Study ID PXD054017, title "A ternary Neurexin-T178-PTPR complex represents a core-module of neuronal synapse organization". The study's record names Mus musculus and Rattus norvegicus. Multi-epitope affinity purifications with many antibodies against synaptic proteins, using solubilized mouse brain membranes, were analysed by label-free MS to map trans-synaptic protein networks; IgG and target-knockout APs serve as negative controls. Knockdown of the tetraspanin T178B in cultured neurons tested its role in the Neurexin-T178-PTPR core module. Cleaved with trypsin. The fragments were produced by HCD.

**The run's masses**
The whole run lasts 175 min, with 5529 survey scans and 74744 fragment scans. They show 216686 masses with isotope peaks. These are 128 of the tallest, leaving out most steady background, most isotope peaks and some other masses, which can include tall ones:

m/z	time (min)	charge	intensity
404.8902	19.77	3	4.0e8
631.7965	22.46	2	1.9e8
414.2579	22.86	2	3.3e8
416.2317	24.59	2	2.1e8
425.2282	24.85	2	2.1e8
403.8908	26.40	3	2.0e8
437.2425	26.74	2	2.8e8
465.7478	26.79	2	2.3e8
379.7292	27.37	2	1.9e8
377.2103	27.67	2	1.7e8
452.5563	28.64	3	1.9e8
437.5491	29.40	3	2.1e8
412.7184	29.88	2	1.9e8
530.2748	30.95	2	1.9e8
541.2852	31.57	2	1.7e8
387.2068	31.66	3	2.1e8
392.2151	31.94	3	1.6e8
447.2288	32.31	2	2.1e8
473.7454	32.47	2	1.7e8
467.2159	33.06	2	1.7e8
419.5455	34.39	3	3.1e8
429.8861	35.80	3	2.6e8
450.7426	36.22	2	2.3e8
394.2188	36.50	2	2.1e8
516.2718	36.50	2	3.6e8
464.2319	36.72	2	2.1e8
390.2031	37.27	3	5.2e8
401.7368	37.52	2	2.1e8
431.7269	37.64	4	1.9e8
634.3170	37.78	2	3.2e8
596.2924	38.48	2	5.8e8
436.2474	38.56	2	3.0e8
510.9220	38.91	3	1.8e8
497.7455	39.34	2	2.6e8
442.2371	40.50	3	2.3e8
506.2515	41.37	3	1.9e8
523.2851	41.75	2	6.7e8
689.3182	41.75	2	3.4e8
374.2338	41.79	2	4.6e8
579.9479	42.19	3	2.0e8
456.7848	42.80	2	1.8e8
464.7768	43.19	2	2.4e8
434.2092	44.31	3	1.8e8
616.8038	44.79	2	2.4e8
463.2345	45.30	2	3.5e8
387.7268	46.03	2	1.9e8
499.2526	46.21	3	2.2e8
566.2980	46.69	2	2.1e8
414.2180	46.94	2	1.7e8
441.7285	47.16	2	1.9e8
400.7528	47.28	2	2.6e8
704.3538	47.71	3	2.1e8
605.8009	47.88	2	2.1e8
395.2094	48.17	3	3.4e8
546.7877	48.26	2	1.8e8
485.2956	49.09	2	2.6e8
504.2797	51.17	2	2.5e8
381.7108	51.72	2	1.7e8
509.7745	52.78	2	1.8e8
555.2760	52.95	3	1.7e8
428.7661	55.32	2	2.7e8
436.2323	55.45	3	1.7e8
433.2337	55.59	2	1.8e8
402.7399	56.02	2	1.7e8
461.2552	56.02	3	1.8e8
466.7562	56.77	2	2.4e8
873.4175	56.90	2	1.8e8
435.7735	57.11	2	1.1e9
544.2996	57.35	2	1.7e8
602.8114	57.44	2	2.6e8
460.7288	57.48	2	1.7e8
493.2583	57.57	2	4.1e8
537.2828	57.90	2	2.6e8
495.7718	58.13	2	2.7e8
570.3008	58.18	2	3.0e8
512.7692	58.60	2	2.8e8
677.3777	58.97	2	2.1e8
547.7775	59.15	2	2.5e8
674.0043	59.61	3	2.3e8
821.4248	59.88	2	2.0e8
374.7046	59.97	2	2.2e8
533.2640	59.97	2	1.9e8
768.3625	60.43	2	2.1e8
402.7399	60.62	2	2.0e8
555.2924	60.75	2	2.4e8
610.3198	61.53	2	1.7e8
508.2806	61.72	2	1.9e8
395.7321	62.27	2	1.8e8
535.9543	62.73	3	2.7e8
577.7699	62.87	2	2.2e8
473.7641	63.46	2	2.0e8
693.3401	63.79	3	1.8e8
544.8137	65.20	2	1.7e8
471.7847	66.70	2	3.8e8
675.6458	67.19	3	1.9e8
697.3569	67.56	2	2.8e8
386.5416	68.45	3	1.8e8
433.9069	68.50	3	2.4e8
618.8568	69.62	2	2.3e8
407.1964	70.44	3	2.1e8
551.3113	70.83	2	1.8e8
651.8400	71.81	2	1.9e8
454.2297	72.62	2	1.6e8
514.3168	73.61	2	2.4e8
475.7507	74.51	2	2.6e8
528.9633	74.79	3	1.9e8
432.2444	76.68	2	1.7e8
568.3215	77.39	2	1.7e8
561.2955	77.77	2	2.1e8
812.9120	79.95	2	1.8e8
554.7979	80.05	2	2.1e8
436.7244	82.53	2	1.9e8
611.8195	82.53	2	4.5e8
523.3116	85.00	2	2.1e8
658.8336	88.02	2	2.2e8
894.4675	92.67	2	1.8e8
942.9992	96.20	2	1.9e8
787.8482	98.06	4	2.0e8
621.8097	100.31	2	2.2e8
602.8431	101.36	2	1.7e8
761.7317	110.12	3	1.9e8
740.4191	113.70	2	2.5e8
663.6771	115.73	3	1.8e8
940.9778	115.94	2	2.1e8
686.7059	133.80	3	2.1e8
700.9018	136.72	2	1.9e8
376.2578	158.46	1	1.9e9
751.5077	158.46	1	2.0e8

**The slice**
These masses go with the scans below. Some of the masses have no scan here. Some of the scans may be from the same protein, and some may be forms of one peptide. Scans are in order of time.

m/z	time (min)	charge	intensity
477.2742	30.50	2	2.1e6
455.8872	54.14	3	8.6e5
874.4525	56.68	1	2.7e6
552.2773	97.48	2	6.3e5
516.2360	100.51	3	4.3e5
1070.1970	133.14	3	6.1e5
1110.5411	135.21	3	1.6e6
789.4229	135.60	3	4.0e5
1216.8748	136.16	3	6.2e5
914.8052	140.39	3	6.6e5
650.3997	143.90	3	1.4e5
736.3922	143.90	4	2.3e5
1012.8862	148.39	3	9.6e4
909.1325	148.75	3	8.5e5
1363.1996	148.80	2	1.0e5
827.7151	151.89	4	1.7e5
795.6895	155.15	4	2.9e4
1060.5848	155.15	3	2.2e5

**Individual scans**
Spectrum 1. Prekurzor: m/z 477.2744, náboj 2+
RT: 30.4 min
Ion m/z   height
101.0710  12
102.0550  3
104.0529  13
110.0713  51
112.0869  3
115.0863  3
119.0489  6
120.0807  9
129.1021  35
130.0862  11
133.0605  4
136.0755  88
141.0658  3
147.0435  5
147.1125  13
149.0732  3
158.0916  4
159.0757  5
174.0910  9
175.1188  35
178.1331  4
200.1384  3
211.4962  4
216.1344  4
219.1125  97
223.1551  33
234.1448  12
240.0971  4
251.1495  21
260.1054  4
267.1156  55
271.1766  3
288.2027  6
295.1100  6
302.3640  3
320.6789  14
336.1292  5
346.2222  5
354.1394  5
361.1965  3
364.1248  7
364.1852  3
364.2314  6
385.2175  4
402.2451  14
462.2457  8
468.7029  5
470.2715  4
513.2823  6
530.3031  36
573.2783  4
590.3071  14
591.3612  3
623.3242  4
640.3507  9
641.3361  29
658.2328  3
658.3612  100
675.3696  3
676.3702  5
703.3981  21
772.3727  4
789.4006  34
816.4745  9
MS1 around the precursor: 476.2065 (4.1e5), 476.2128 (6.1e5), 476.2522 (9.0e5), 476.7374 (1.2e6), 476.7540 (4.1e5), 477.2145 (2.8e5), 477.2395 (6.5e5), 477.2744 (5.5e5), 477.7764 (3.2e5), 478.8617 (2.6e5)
Ions assigned:
- y1, 147.1125
- y2, 234.1448
- y5, 590.3071
- y6, 703.3981
- y7, 816.4745
- b2, 251.1495
- b3, 364.2314
- b5, 591.3612
- y1-H2O, 129.1021
- y1-NH3, 130.0862
- y2-H2O, 216.1344
- y5-NH3, 573.2783
- b3-H2O, 346.2222
- a2, 223.1551
- immonium E, 102.0550
- immonium H, 110.0713
Shortlist:
1) HILINESK, 0.95
Protein: Trafficking protein particle complex 8 (Trappc8, A0A286YCX6)
Probably co-isolated: YMQQNIR (2+), giving y1 175.1188, y2 288.2027, b2 295.1100, y3 402.2451, y4 530.3031, y5 658.3612, y6 789.4006

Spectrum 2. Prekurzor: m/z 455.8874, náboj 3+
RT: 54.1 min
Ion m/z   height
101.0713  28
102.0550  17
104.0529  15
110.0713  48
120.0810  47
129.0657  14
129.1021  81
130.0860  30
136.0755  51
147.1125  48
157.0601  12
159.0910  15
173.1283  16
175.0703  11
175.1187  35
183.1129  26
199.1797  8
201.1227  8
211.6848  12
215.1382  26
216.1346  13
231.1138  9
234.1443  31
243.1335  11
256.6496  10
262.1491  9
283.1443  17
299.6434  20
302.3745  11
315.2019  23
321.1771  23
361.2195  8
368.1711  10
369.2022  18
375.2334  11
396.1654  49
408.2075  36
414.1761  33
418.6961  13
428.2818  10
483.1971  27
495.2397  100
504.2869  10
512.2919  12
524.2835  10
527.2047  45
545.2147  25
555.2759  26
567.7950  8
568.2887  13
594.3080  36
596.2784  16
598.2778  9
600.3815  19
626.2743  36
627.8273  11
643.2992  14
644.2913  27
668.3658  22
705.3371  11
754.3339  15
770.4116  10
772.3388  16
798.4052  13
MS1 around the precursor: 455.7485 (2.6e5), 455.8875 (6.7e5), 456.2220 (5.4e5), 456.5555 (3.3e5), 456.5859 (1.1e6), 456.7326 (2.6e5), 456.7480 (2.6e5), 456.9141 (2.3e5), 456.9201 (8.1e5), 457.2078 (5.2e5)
Ions assigned:
- y1, 147.1125
- y2, 234.1443
- y3, 321.1771
- y4, 408.2075
- y5, 495.2397
- y6, 594.3080
- b3, 414.1761
- b4, 545.2147
- b6, 772.3388
- y1-H2O, 129.1021
- y1-NH3, 130.0860
- y2-H2O, 216.1346
- y7-NH3, 705.3371
- b3-H2O, 396.1654
- b4-H2O, 527.2047
- b5-H2O, 626.2743
- b6-H2O, 754.3339
- a1, 102.0550
- int. SS-H2O, 157.0601
- int. SS, 175.0703
- int. MV, 231.1138
- int. HMV, 368.1711
- immonium Q, 101.0713
- immonium M, 104.0529
- immonium H, 110.0713
- immonium F, 120.0810
Shortlist:
1) EFHMVQVSSSSK, 0.99
Protein: Trafficking protein particle complex 8 (Trappc8, A0A286YCX6)

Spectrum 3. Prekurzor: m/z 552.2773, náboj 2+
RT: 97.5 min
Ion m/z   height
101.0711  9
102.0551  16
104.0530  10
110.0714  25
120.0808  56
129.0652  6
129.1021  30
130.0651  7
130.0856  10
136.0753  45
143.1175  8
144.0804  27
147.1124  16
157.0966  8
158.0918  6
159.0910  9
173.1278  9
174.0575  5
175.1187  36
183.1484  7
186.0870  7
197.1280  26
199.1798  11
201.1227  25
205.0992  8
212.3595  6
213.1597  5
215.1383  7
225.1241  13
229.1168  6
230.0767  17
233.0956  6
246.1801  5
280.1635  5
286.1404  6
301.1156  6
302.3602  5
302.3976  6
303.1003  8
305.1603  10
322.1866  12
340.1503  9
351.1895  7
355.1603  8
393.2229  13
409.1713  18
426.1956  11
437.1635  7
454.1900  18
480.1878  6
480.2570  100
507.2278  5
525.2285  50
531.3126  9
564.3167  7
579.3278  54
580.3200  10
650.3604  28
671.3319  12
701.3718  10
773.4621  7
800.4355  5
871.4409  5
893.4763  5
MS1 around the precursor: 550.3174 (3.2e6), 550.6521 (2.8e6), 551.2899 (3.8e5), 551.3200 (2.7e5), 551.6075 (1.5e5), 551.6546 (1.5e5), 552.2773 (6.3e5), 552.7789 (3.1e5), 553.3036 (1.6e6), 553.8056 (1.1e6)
Ions assigned:
- y1, 175.1187
- y2, 322.1866
- y3, 393.2229
- y4, 480.2570
- y5, 579.3278
- y6, 650.3604
- b2, 225.1241
- b3, 340.1503
- b4, 454.1900
- b5, 525.2285
- y1-NH3, 158.0918
- y2-NH3, 305.1603
- b4-NH3, 437.1635
- a2, 197.1280
- a4, 426.1956
- int. NA, 186.0870
- int. LD-CO, 201.1227
- int. LD, 229.1168
- int. DN, 230.0767
- int. DNA, 301.1156
- immonium Q, 101.0711
- immonium F, 120.0808
Shortlist:
1) (-17.03)-QLDNAVSAFR, 0.99
Protein: Trafficking protein particle complex 8 (Trappc8, A0A286YCX6)

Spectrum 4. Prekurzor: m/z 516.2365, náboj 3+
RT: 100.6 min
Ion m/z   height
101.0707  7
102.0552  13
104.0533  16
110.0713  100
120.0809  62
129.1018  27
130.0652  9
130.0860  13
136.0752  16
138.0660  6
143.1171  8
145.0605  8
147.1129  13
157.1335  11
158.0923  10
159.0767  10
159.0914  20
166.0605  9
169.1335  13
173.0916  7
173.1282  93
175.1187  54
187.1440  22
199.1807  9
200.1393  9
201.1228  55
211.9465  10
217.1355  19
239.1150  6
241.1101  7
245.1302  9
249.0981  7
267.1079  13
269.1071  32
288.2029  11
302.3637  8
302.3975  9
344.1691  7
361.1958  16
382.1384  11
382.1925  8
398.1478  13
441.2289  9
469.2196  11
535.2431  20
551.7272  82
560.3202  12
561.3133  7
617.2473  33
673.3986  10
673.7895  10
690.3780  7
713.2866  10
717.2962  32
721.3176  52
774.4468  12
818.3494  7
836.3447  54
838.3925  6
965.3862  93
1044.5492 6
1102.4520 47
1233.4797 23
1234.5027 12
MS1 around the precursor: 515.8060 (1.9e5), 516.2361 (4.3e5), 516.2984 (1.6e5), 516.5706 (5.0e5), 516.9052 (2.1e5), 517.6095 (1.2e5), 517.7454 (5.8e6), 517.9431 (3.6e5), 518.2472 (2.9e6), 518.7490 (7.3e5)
Ions assigned:
- y1, 175.1187
- y2, 361.1958
- y3, 535.2431
- y4, 721.3176
- y5, 836.3447
- y6, 965.3862
- y7, 1102.4520
- y7^2, 551.7272
- y8, 1233.4797
- y8^2, 617.2473
- y9^2, 673.7895
- y10^2, 717.2962
- b2, 201.1228
- y1-NH3, 158.0923
- y2-NH3, 344.1691
- y5-H2O, 818.3494
- a2, 173.1282
- int. IM-CO, 217.1355
- int. HE-CO, 239.1150
- int. MH-CO, 241.1101
- int. IM, 245.1302
- int. HE-H2O, 249.0981
- int. HE, 267.1079
- int. MH, 269.1071
- int. HED, 382.1384
- int. IMH, 382.1925
- int. MHE, 398.1478
- int. SIMH, 469.2196
- immonium E, 102.0552
- immonium M, 104.0533
- immonium H, 110.0713
- immonium W, 159.0914
- y8 13C, 1234.5027
Shortlist:
1) ISIMHEDWC(+71.04)WR, 0.90
Protein: BOS complex subunit NOMO1 (Nomo1, Q6GQT9)

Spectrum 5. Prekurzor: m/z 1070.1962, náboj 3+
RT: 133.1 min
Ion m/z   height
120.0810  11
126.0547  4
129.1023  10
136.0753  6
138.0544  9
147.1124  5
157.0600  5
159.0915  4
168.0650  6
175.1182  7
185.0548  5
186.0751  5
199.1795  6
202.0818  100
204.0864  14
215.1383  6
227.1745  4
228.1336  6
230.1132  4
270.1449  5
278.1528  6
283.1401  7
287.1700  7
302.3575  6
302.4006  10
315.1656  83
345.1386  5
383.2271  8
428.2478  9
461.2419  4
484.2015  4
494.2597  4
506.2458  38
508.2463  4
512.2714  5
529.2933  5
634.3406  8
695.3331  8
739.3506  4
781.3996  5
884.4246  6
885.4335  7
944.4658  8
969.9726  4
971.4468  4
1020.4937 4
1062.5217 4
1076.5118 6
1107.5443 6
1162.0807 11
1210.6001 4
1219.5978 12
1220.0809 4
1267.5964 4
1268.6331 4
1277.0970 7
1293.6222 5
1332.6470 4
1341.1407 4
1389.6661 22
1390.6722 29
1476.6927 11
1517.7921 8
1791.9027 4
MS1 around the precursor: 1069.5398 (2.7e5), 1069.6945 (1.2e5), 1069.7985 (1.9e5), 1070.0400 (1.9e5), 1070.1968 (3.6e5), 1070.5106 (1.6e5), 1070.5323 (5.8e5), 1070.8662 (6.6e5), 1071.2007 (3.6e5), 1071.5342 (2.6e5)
Ions assigned:
- y1, 147.1124
- y2, 278.1528
- y4, 506.2458
- y5, 634.3406
- y6, 781.3996
- y7, 944.4658
- y8, 1107.5443
- y11, 1389.6661
- y11^2, 695.3331
- y12, 1476.6927
- y16^2, 969.9726
- y17^2, 1020.4937
- y20^2, 1162.0807
- b2, 202.0818
- b3, 315.1656
- b4, 428.2478
- b5, 529.2933
- y1-H2O, 129.1023
- y21-NH3^2, 1210.6001
- y22-H2O^2, 1267.5964
- b2-NH3, 185.0548
- b5-NH3, 512.2714
- a3, 287.1700
- int. LL-CO, 199.1795
- int. LT, 215.1383
- int. LL, 227.1745
- int. NL, 228.1336
- int. TQ, 230.1132
- int. PGQ, 283.1401
- int. TQD, 345.1386
- immonium F, 120.0810
- immonium Y, 136.0753
- y11 13C, 1390.6722
Shortlist:
1) SNLLTQDNGILTFSN(+0.98)LSPGQYYFKPMMK, 0.85
2) SNLLTQDN(+0.98)GILTFSNLSPGQYYFKPMMK, 0.05
Protein: BOS complex subunit NOMO1 (Nomo1, Q6GQT9)

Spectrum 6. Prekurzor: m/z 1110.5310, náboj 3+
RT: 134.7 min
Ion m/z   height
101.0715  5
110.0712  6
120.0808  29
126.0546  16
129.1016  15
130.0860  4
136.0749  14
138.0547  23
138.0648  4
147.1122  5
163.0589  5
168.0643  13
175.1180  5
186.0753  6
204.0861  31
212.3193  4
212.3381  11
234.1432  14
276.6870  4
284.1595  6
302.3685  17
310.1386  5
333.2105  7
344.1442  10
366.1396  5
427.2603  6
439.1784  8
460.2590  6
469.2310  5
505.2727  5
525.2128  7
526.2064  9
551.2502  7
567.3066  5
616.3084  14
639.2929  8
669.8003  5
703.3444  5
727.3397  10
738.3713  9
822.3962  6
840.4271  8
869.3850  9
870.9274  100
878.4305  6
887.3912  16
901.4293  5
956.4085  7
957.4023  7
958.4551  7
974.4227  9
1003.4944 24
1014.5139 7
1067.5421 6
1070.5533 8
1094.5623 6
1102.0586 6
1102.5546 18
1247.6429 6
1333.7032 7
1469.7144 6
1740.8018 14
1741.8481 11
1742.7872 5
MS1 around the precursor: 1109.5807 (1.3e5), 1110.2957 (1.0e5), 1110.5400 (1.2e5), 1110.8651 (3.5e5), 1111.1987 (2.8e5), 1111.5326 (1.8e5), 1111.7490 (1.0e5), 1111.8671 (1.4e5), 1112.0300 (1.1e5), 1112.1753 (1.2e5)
Ions assigned:
- y1, 147.1122
- y2, 234.1432
- y3, 333.2105
- y5, 567.3066
- y5^2, 284.1595
- y6, 727.3397
- y7, 840.4271
- y8, 1003.4944
- y9, 1102.5546
- y14^2, 822.3962
- y15^2, 870.9274
- b3, 344.1442
- b8, 887.3912
- b9, 974.4227
- y1-H2O, 129.1016
- y1-NH3, 130.0860
- b8-H2O, 869.3850
- b9-H2O, 956.4085
- b9-NH3, 957.4023
- int. PPD, 310.1386
- int. PPDE, 439.1784
- int. PPDES, 526.2064
- int. PVSGFQ, 616.3084
- int. PPDESL, 639.2929
- immonium Q, 101.0715
- immonium F, 120.0808
- immonium Y, 136.0749
Shortlist:
1) EDVLGC(+57.02)NVSPVSGFQPPDESLVYLC(+57.02)YAVSK, 0.90
Protein: BOS complex subunit NOMO1 (Nomo1, Q6GQT9)

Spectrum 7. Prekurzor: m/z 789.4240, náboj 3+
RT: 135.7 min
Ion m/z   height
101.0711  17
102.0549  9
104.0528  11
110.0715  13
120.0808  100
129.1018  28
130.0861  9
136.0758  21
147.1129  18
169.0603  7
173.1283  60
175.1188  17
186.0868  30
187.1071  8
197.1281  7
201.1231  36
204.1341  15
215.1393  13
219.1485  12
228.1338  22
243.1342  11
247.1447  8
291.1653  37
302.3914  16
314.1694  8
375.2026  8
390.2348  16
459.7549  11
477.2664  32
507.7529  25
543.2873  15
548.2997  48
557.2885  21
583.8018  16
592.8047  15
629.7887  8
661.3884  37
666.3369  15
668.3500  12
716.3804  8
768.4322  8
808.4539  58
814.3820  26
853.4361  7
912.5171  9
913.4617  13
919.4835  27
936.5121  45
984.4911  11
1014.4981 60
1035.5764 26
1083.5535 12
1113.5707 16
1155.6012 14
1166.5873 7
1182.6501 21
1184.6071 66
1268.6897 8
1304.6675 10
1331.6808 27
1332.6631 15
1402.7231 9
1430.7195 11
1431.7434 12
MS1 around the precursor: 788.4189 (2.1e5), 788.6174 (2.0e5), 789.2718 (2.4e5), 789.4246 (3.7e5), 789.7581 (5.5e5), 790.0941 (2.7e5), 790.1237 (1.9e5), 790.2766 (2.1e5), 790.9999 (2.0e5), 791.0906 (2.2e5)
Ions assigned:
- y1, 147.1129
- y2, 204.1341
- y3, 291.1653
- y4, 390.2348
- y5, 477.2664
- y6, 548.2997
- y7, 661.3884
- y8, 808.4539
- y9, 936.5121
- y10, 1035.5764
- y11, 1182.6501
- y20^2, 1083.5535
- b2, 201.1231
- b7, 768.4322
- b9, 1014.4981
- b9^2, 507.7529
- b10, 1113.5707
- b10^2, 557.2885
- b11, 1184.6071
- b11^2, 592.8047
- b12, 1331.6808
- b12^2, 666.3369
- b15^2, 853.4361
- y1-H2O, 129.1018
- y1-NH3, 130.0861
- y2-NH3, 187.1071
- y9-NH3, 919.4835
- y9-H2O^2, 459.7549
- b11-H2O, 1166.5873
- b11-H2O^2, 583.8018
- a2, 173.1283
- int. PV, 197.1281
- int. FV-CO, 219.1485
- int. VQ, 228.1338
- int. FV, 247.1447
- int. FVQ, 375.2026
- immonium Q, 101.0711
- immonium M, 104.0528
- immonium F, 120.0808
- b12 13C, 1332.6631
Shortlist:
1) TVTNRPVMDVAFVQFLASVSGK, 0.99
Protein: BOS complex subunit NOMO1 (Nomo1, Q6GQT9)

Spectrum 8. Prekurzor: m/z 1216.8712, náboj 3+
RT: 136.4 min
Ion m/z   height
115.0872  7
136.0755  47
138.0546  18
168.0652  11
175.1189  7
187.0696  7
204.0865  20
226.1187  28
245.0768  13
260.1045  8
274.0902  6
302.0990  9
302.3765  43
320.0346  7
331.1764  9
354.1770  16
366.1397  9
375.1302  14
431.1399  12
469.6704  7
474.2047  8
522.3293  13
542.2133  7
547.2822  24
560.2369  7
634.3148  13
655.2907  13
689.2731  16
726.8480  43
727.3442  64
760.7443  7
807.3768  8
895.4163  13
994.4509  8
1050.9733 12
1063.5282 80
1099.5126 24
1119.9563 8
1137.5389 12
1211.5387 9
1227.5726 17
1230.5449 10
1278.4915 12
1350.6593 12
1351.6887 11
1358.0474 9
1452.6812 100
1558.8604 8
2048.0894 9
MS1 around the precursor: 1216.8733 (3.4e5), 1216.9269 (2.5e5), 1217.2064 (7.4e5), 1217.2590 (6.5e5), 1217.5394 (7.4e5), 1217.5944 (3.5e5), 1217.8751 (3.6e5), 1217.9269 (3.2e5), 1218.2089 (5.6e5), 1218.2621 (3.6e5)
Ions assigned:
- y1, 175.1189
- y5, 547.2822
- y6, 634.3148
- y8, 895.4163
- y10, 1099.5126
- y11, 1227.5726
- y13, 1452.6812
- y13^2, 726.8480
- b5, 560.2369
- b6, 689.2731
- b11, 1278.4915
- int. DAD, 302.0990
- int. PQQ, 354.1770
- int. DADE, 431.1399
- immonium Y, 136.0755
- y13^2 13C, 727.3442
Shortlist:
1) ALMDEEDMEDVVDADEYLIPQQGFFNSPSTSR, 0.90
Protein: Epidermal growth factor receptor (Egfr, Q01279)

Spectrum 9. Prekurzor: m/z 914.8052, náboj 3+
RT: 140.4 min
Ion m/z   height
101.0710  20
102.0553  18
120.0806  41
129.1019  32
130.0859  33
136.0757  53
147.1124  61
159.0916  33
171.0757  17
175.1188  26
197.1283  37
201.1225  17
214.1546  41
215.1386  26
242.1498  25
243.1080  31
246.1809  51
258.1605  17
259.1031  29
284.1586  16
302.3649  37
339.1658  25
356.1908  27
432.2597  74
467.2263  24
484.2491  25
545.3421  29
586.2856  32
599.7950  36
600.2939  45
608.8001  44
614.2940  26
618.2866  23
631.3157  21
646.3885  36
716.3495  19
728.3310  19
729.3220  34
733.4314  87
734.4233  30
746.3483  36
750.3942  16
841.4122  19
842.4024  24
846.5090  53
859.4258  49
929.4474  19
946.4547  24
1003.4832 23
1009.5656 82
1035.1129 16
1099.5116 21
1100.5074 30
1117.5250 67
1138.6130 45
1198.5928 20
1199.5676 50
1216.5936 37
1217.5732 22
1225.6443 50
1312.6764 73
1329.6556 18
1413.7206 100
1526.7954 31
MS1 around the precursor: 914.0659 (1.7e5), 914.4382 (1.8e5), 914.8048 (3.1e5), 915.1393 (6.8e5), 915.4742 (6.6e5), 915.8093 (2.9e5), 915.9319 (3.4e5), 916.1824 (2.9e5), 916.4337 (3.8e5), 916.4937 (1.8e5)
Ions assigned:
- y1, 147.1124
- y2, 246.1809
- y3, 432.2597
- y4, 545.3421
- y5, 646.3885
- y6, 733.4314
- y7, 846.5090
- y8, 1009.5656
- y9, 1138.6130
- y10, 1225.6443
- y11, 1312.6764
- y12, 1413.7206
- y13, 1526.7954
- b2, 242.1498
- b3, 356.1908
- b4, 484.2491
- b5, 631.3157
- b6, 746.3483
- b7, 859.4258
- b8, 946.4547
- b9, 1003.4832
- b10, 1117.5250
- b11, 1216.5936
- y1-H2O, 129.1019
- y1-NH3, 130.0859
- b3-NH3, 339.1658
- b4-NH3, 467.2263
- b5-NH3, 614.2940
- b6-H2O, 728.3310
- b6-NH3, 729.3220
- b7-H2O, 841.4122
- b7-NH3, 842.4024
- b8-NH3, 929.4474
- b10-H2O, 1099.5116
- b10-NH3, 1100.5074
- b11-H2O, 1198.5928
- b11-NH3, 1199.5676
- a1, 101.0710
- a2, 214.1546
- int. IT-H2O, 197.1283
- int. LS, 201.1225
- int. IT, 215.1386
- int. NQ, 243.1080
- int. SGN, 259.1031
- immonium E, 102.0553
- immonium F, 120.0806
- immonium Y, 136.0757
- immonium W, 159.0916
- y6 13C, 734.4233
Shortlist:
1) QINQFDLSGNVITSSEYLSTLWVK, 0.99
Protein: BOS complex subunit NOMO1 (Nomo1, Q6GQT9)

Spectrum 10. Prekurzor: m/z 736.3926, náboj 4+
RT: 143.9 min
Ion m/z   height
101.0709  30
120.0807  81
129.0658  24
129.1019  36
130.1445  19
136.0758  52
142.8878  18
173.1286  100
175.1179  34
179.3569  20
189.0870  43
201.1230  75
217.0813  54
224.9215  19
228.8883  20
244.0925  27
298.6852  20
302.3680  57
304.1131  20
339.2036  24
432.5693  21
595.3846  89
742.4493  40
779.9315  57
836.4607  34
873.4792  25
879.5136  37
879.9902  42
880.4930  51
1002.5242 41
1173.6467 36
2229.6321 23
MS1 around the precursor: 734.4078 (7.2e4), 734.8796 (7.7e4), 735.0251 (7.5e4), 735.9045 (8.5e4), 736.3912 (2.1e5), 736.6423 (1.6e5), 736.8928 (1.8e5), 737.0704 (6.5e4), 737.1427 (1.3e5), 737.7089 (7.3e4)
Ions assigned:
- y1, 175.1179
- y5, 595.3846
- y6, 742.4493
- y7, 879.5136
- y9, 1173.6467
- y13^2, 779.9315
- y14^2, 836.4607
- y15^2, 879.9902
- y23^3, 880.4930
- b2, 217.0813
- b3, 304.1131
- a2, 189.0870
- int. SL-CO, 173.1286
- int. SL, 201.1230
- int. PIQ, 339.2036
- immonium Q, 101.0709
- immonium F, 120.0807
Shortlist:
1) SESLDNPIQTVSLGQSLFFHFPPLLR, 0.90
Protein: BOS complex subunit NOMO1 (Nomo1, Q6GQT9)

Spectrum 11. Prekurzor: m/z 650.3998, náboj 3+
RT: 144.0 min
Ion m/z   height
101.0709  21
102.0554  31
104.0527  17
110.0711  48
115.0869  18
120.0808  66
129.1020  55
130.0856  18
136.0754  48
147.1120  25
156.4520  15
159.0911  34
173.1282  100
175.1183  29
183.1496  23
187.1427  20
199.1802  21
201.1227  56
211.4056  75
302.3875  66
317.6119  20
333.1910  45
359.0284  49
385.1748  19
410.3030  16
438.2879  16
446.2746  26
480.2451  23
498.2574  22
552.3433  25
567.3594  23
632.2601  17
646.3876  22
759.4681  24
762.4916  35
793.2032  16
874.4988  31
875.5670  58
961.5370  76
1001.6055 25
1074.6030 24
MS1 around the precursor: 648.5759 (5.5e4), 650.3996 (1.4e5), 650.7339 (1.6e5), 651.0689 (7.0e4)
Ions assigned:
- y1, 147.1120
- y2, 333.1910
- y3, 446.2746
- y5, 646.3876
- y6, 759.4681
- y7, 874.4988
- y8, 961.5370
- y9, 1074.6030
- b5, 552.3433
- b7, 762.4916
- b8, 875.5670
- b8^2, 438.2879
- y1-H2O, 129.1020
- y1-NH3, 130.0856
- immonium W, 159.0911
Shortlist:
1) NPLKVPLLLSDLSLLWK, 0.99
Protein: Trafficking protein particle complex 8 (Trappc8, A0A286YCX6)

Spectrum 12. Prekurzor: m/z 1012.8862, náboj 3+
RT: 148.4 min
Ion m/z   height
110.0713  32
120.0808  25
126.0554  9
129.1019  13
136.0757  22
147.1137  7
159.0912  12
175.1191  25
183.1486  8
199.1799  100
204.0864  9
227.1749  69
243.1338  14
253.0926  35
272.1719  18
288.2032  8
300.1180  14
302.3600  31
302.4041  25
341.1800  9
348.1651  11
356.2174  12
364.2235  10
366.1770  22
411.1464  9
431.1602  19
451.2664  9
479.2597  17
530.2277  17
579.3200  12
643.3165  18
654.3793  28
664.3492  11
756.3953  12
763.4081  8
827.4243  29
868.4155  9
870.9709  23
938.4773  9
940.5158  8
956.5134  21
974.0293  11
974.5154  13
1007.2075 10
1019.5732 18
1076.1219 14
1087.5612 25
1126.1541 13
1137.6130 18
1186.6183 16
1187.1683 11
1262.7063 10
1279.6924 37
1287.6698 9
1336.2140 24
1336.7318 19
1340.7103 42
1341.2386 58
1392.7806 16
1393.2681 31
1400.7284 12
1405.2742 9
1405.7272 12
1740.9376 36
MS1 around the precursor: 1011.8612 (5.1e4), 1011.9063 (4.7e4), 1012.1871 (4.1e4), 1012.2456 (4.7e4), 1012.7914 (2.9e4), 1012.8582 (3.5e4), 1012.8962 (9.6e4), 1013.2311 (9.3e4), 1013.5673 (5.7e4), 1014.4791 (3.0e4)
Ions assigned: no ion series assigned
Shortlist: unassigned

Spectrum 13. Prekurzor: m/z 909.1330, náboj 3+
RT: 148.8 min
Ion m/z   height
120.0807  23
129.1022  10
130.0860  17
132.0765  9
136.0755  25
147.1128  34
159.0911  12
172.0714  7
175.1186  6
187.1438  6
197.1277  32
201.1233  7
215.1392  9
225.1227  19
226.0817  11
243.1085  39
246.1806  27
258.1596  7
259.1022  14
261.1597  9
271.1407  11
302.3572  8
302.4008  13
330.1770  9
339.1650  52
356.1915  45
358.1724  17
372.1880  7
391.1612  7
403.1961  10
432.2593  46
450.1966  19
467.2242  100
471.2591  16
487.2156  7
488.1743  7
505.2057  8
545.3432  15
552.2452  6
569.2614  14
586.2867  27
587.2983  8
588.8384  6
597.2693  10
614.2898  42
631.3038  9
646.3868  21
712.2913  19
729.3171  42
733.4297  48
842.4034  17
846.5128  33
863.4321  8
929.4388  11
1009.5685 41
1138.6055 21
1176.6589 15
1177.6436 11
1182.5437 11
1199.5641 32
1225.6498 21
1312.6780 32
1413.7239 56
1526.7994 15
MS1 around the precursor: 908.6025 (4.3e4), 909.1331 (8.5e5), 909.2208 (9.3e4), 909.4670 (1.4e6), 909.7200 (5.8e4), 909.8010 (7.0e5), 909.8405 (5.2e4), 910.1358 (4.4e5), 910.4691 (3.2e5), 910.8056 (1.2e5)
Against scan 9, the neutral mass is about 17.02 Da lighter. Shared peaks include scan 9's y4, y5, y6, y7, y8, y9, y10 and y13. Shifted by that mass: scan 9's b3 to 339.1650, b4 to 467.2242, b5 to 614.2898, b6 to 729.3171, b7 to 842.4034.
Ions assigned:
- y1, 147.1128
- y2, 246.1806
- y3, 432.2593
- y4, 545.3432
- y5, 646.3868
- y6, 733.4297
- y7, 846.5128
- y8, 1009.5685
- y9, 1138.6055
- y10, 1225.6498
- y13, 1526.7994
- b2, 225.1227
- b3, 339.1650
- b4, 467.2242
- b5, 614.2898
- b6, 729.3171
- b7, 842.4034
- b8, 929.4388
- b11, 1199.5641
- y1-H2O, 129.1022
- y1-NH3, 130.0860
- b4-NH3, 450.1966
- b5-NH3, 597.2693
- b6-NH3, 712.2913
- b11-NH3, 1182.5437
- a2, 197.1277
- int. GN, 172.0714
- int. IT-CO, 187.1438
- int. LS, 201.1233
- int. IT, 215.1392
- int. NQ, 243.1085
- int. SGN, 259.1022
- int. GNV, 271.1407
- int. INQ, 356.1915
- int. SGNV, 358.1724
- int. LSGN, 372.1880
- int. QFD, 391.1612
- int. NQFD, 505.2057
- immonium F, 120.0807
- immonium Y, 136.0755
- immonium W, 159.0911
Shortlist:
1) (-17.03)-QINQFDLSGNVITSSEYLSTLWVK, 0.99
Protein: BOS complex subunit NOMO1 (Nomo1, Q6GQT9)

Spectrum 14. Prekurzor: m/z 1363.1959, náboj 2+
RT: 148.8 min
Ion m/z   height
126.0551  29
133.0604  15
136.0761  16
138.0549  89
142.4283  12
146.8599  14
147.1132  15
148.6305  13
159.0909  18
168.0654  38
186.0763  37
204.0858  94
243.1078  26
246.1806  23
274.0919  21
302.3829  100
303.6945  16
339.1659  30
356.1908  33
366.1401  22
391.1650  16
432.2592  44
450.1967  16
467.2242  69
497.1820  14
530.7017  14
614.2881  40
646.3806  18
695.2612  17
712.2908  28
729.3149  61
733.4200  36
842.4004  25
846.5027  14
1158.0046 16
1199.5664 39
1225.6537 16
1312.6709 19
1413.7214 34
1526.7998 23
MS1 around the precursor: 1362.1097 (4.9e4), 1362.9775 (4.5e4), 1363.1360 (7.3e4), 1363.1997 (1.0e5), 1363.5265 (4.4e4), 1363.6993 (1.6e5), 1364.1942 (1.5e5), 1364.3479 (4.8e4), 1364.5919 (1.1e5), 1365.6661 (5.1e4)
The same neutral mass as scan 13, at another charge and at about the same time. Recurring here: scan 13's y1, y2, y3, y5, y6, y7, y10 and y13.
Ions assigned:
- y1, 147.1132
- y2, 246.1806
- y3, 432.2592
- y5, 646.3806
- y6, 733.4200
- y7, 846.5027
- y10, 1225.6537
- y13, 1526.7998
- b3, 339.1659
- b4, 467.2242
- b5, 614.2881
- b6, 729.3149
- b7, 842.4004
- b11, 1199.5664
- b12, 1312.6709
- b13, 1413.7214
- b4-NH3, 450.1967
- b6-NH3, 712.2908
- int. NQ, 243.1078
- int. INQ, 356.1908
- int. QFD, 391.1650
- immonium Y, 136.0761
- immonium W, 159.0909
Shortlist:
1) (-17.03)-QINQFDLSGNVITSSEYLSTLWVK, 0.99
Protein: BOS complex subunit NOMO1 (Nomo1, Q6GQT9)

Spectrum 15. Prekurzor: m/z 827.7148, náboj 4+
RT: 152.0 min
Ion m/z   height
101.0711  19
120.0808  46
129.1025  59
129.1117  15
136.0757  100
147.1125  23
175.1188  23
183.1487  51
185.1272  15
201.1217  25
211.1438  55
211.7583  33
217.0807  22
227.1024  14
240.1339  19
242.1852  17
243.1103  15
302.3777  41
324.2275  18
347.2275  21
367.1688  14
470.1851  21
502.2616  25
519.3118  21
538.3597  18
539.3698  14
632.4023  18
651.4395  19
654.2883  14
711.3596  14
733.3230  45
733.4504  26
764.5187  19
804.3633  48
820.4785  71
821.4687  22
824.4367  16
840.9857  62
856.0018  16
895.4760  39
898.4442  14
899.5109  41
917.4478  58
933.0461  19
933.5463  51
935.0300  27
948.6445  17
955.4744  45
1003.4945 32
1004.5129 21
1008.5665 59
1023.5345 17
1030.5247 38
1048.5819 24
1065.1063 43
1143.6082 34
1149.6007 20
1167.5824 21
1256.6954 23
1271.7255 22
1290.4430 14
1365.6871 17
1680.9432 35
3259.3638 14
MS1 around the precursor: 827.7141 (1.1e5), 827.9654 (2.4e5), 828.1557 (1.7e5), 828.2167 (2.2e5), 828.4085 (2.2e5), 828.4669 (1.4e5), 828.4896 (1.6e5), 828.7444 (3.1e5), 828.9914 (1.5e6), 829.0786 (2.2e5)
Ions assigned:
- y1, 147.1125
- y6, 733.3230
- y6^2, 367.1688
- y7, 804.3633
- y8, 917.4478
- y9, 1030.5247
- y10, 1143.6082
- y11, 1256.6954
- y15, 1680.9432
- y15^2, 840.9857
- y17^2, 933.0461
- b2, 242.1852
- b6, 711.3596
- b7, 824.4367
- b8, 895.4760
- b9, 1023.5345
- b11, 1167.5824
- y1-H2O, 129.1025
- b11-H2O, 1149.6007
- int. LPL, 324.2275
- int. PEQD, 470.1851
- int. PLTLL, 538.3597
- int. PLTLLL, 651.4395
- immonium Q, 101.0711
- immonium Y, 136.0757
Shortlist:
1) KLPEQDIAQGSYIALPLTLLLLLAGYNHDK, 0.99
Protein: BOS complex subunit NOMO1 (Nomo1, Q6GQT9)

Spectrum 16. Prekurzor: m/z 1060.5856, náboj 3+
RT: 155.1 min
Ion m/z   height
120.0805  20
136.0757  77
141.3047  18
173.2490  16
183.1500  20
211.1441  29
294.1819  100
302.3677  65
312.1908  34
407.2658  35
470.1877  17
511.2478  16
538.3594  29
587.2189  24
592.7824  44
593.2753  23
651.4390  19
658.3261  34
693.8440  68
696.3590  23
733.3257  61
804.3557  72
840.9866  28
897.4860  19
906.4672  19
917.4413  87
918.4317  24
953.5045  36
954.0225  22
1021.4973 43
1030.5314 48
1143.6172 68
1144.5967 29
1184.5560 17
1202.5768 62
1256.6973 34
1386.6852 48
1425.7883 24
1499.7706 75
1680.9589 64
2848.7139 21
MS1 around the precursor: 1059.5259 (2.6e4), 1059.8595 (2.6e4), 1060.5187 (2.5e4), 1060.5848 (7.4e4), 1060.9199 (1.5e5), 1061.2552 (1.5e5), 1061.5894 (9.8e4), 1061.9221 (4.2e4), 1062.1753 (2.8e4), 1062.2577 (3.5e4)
Against scan 15, this peptide measures about 128.10 Da lighter. Shared peaks include that scan's y6, y7, y8, y9, y10, y11, y15 and y15^2.
Ions assigned:
- y6, 733.3257
- y7, 804.3557
- y8, 917.4413
- y9, 1030.5314
- y10, 1143.6172
- y11, 1256.6973
- y15, 1680.9589
- y15^2, 840.9866
- b2, 211.1441
- b6, 696.3590
- b11, 1202.5768
- b13, 1386.6852
- b14, 1499.7706
- b10-H2O, 1021.4973
- b11-H2O, 1184.5560
- a2, 183.1500
- a3, 312.1908
- int. PEQD, 470.1877
- int. PLTLL, 538.3594
- int. PLTLLL, 651.4390
- immonium Y, 136.0757
- y8 13C, 918.4317
Shortlist:
1) LPEQDIAQGSYIALPLTLLLLLAGYNHDK, 0.90
Protein: BOS complex subunit NOMO1 (Nomo1, Q6GQT9)

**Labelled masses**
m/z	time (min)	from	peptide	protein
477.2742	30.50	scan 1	HILINESK	Trappc8
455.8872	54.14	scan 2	EFHMVQVSSSSK	Trappc8
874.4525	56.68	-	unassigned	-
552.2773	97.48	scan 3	(-17.03)-QLDNAVSAFR	Trappc8
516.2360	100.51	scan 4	ISIMHEDWC(+71.04)WR	Nomo1
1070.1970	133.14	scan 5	SNLLTQDNGILTFSN(+0.98)LSPGQYYFKPMMK (site uncertain)	Nomo1
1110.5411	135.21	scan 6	EDVLGC(+57.02)NVSPVSGFQPPDESLVYLC(+57.02)YAVSK	Nomo1
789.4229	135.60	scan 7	TVTNRPVMDVAFVQFLASVSGK	Nomo1
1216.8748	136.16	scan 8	ALMDEEDMEDVVDADEYLIPQQGFFNSPSTSR	Egfr
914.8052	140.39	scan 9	QINQFDLSGNVITSSEYLSTLWVK	Nomo1
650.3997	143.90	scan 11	NPLKVPLLLSDLSLLWK	Trappc8
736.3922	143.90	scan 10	SESLDNPIQTVSLGQSLFFHFPPLLR	Nomo1
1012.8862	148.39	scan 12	unassigned	-
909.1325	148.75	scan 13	(-17.03)-QINQFDLSGNVITSSEYLSTLWVK	Nomo1
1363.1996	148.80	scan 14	(-17.03)-QINQFDLSGNVITSSEYLSTLWVK	Nomo1
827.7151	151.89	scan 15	KLPEQDIAQGSYIALPLTLLLLLAGYNHDK	Nomo1
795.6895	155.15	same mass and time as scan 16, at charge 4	LPEQDIAQGSYIALPLTLLLLLAGYNHDK	Nomo1
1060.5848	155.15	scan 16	LPEQDIAQGSYIALPLTLLLLLAGYNHDK	Nomo1

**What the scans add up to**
- Scans 1, 2, 3 and 11: 4 peptides of Trafficking protein particle complex 8 (Trappc8, A0A286YCX6). These scans cover residues 616-633, 763-779 and 1119-1130 of its 1437 residues.
- Scans 4, 5, 6, 7, 9, 10, 13, 14, 15 and 16: 8 peptides of BOS complex subunit NOMO1 (Nomo1, Q6GQT9). These scans cover residues 237-266, 479-500, 549-559, 896-923, 1045-1068, 1072-1097 and 1142-1171 of its 1214 residues.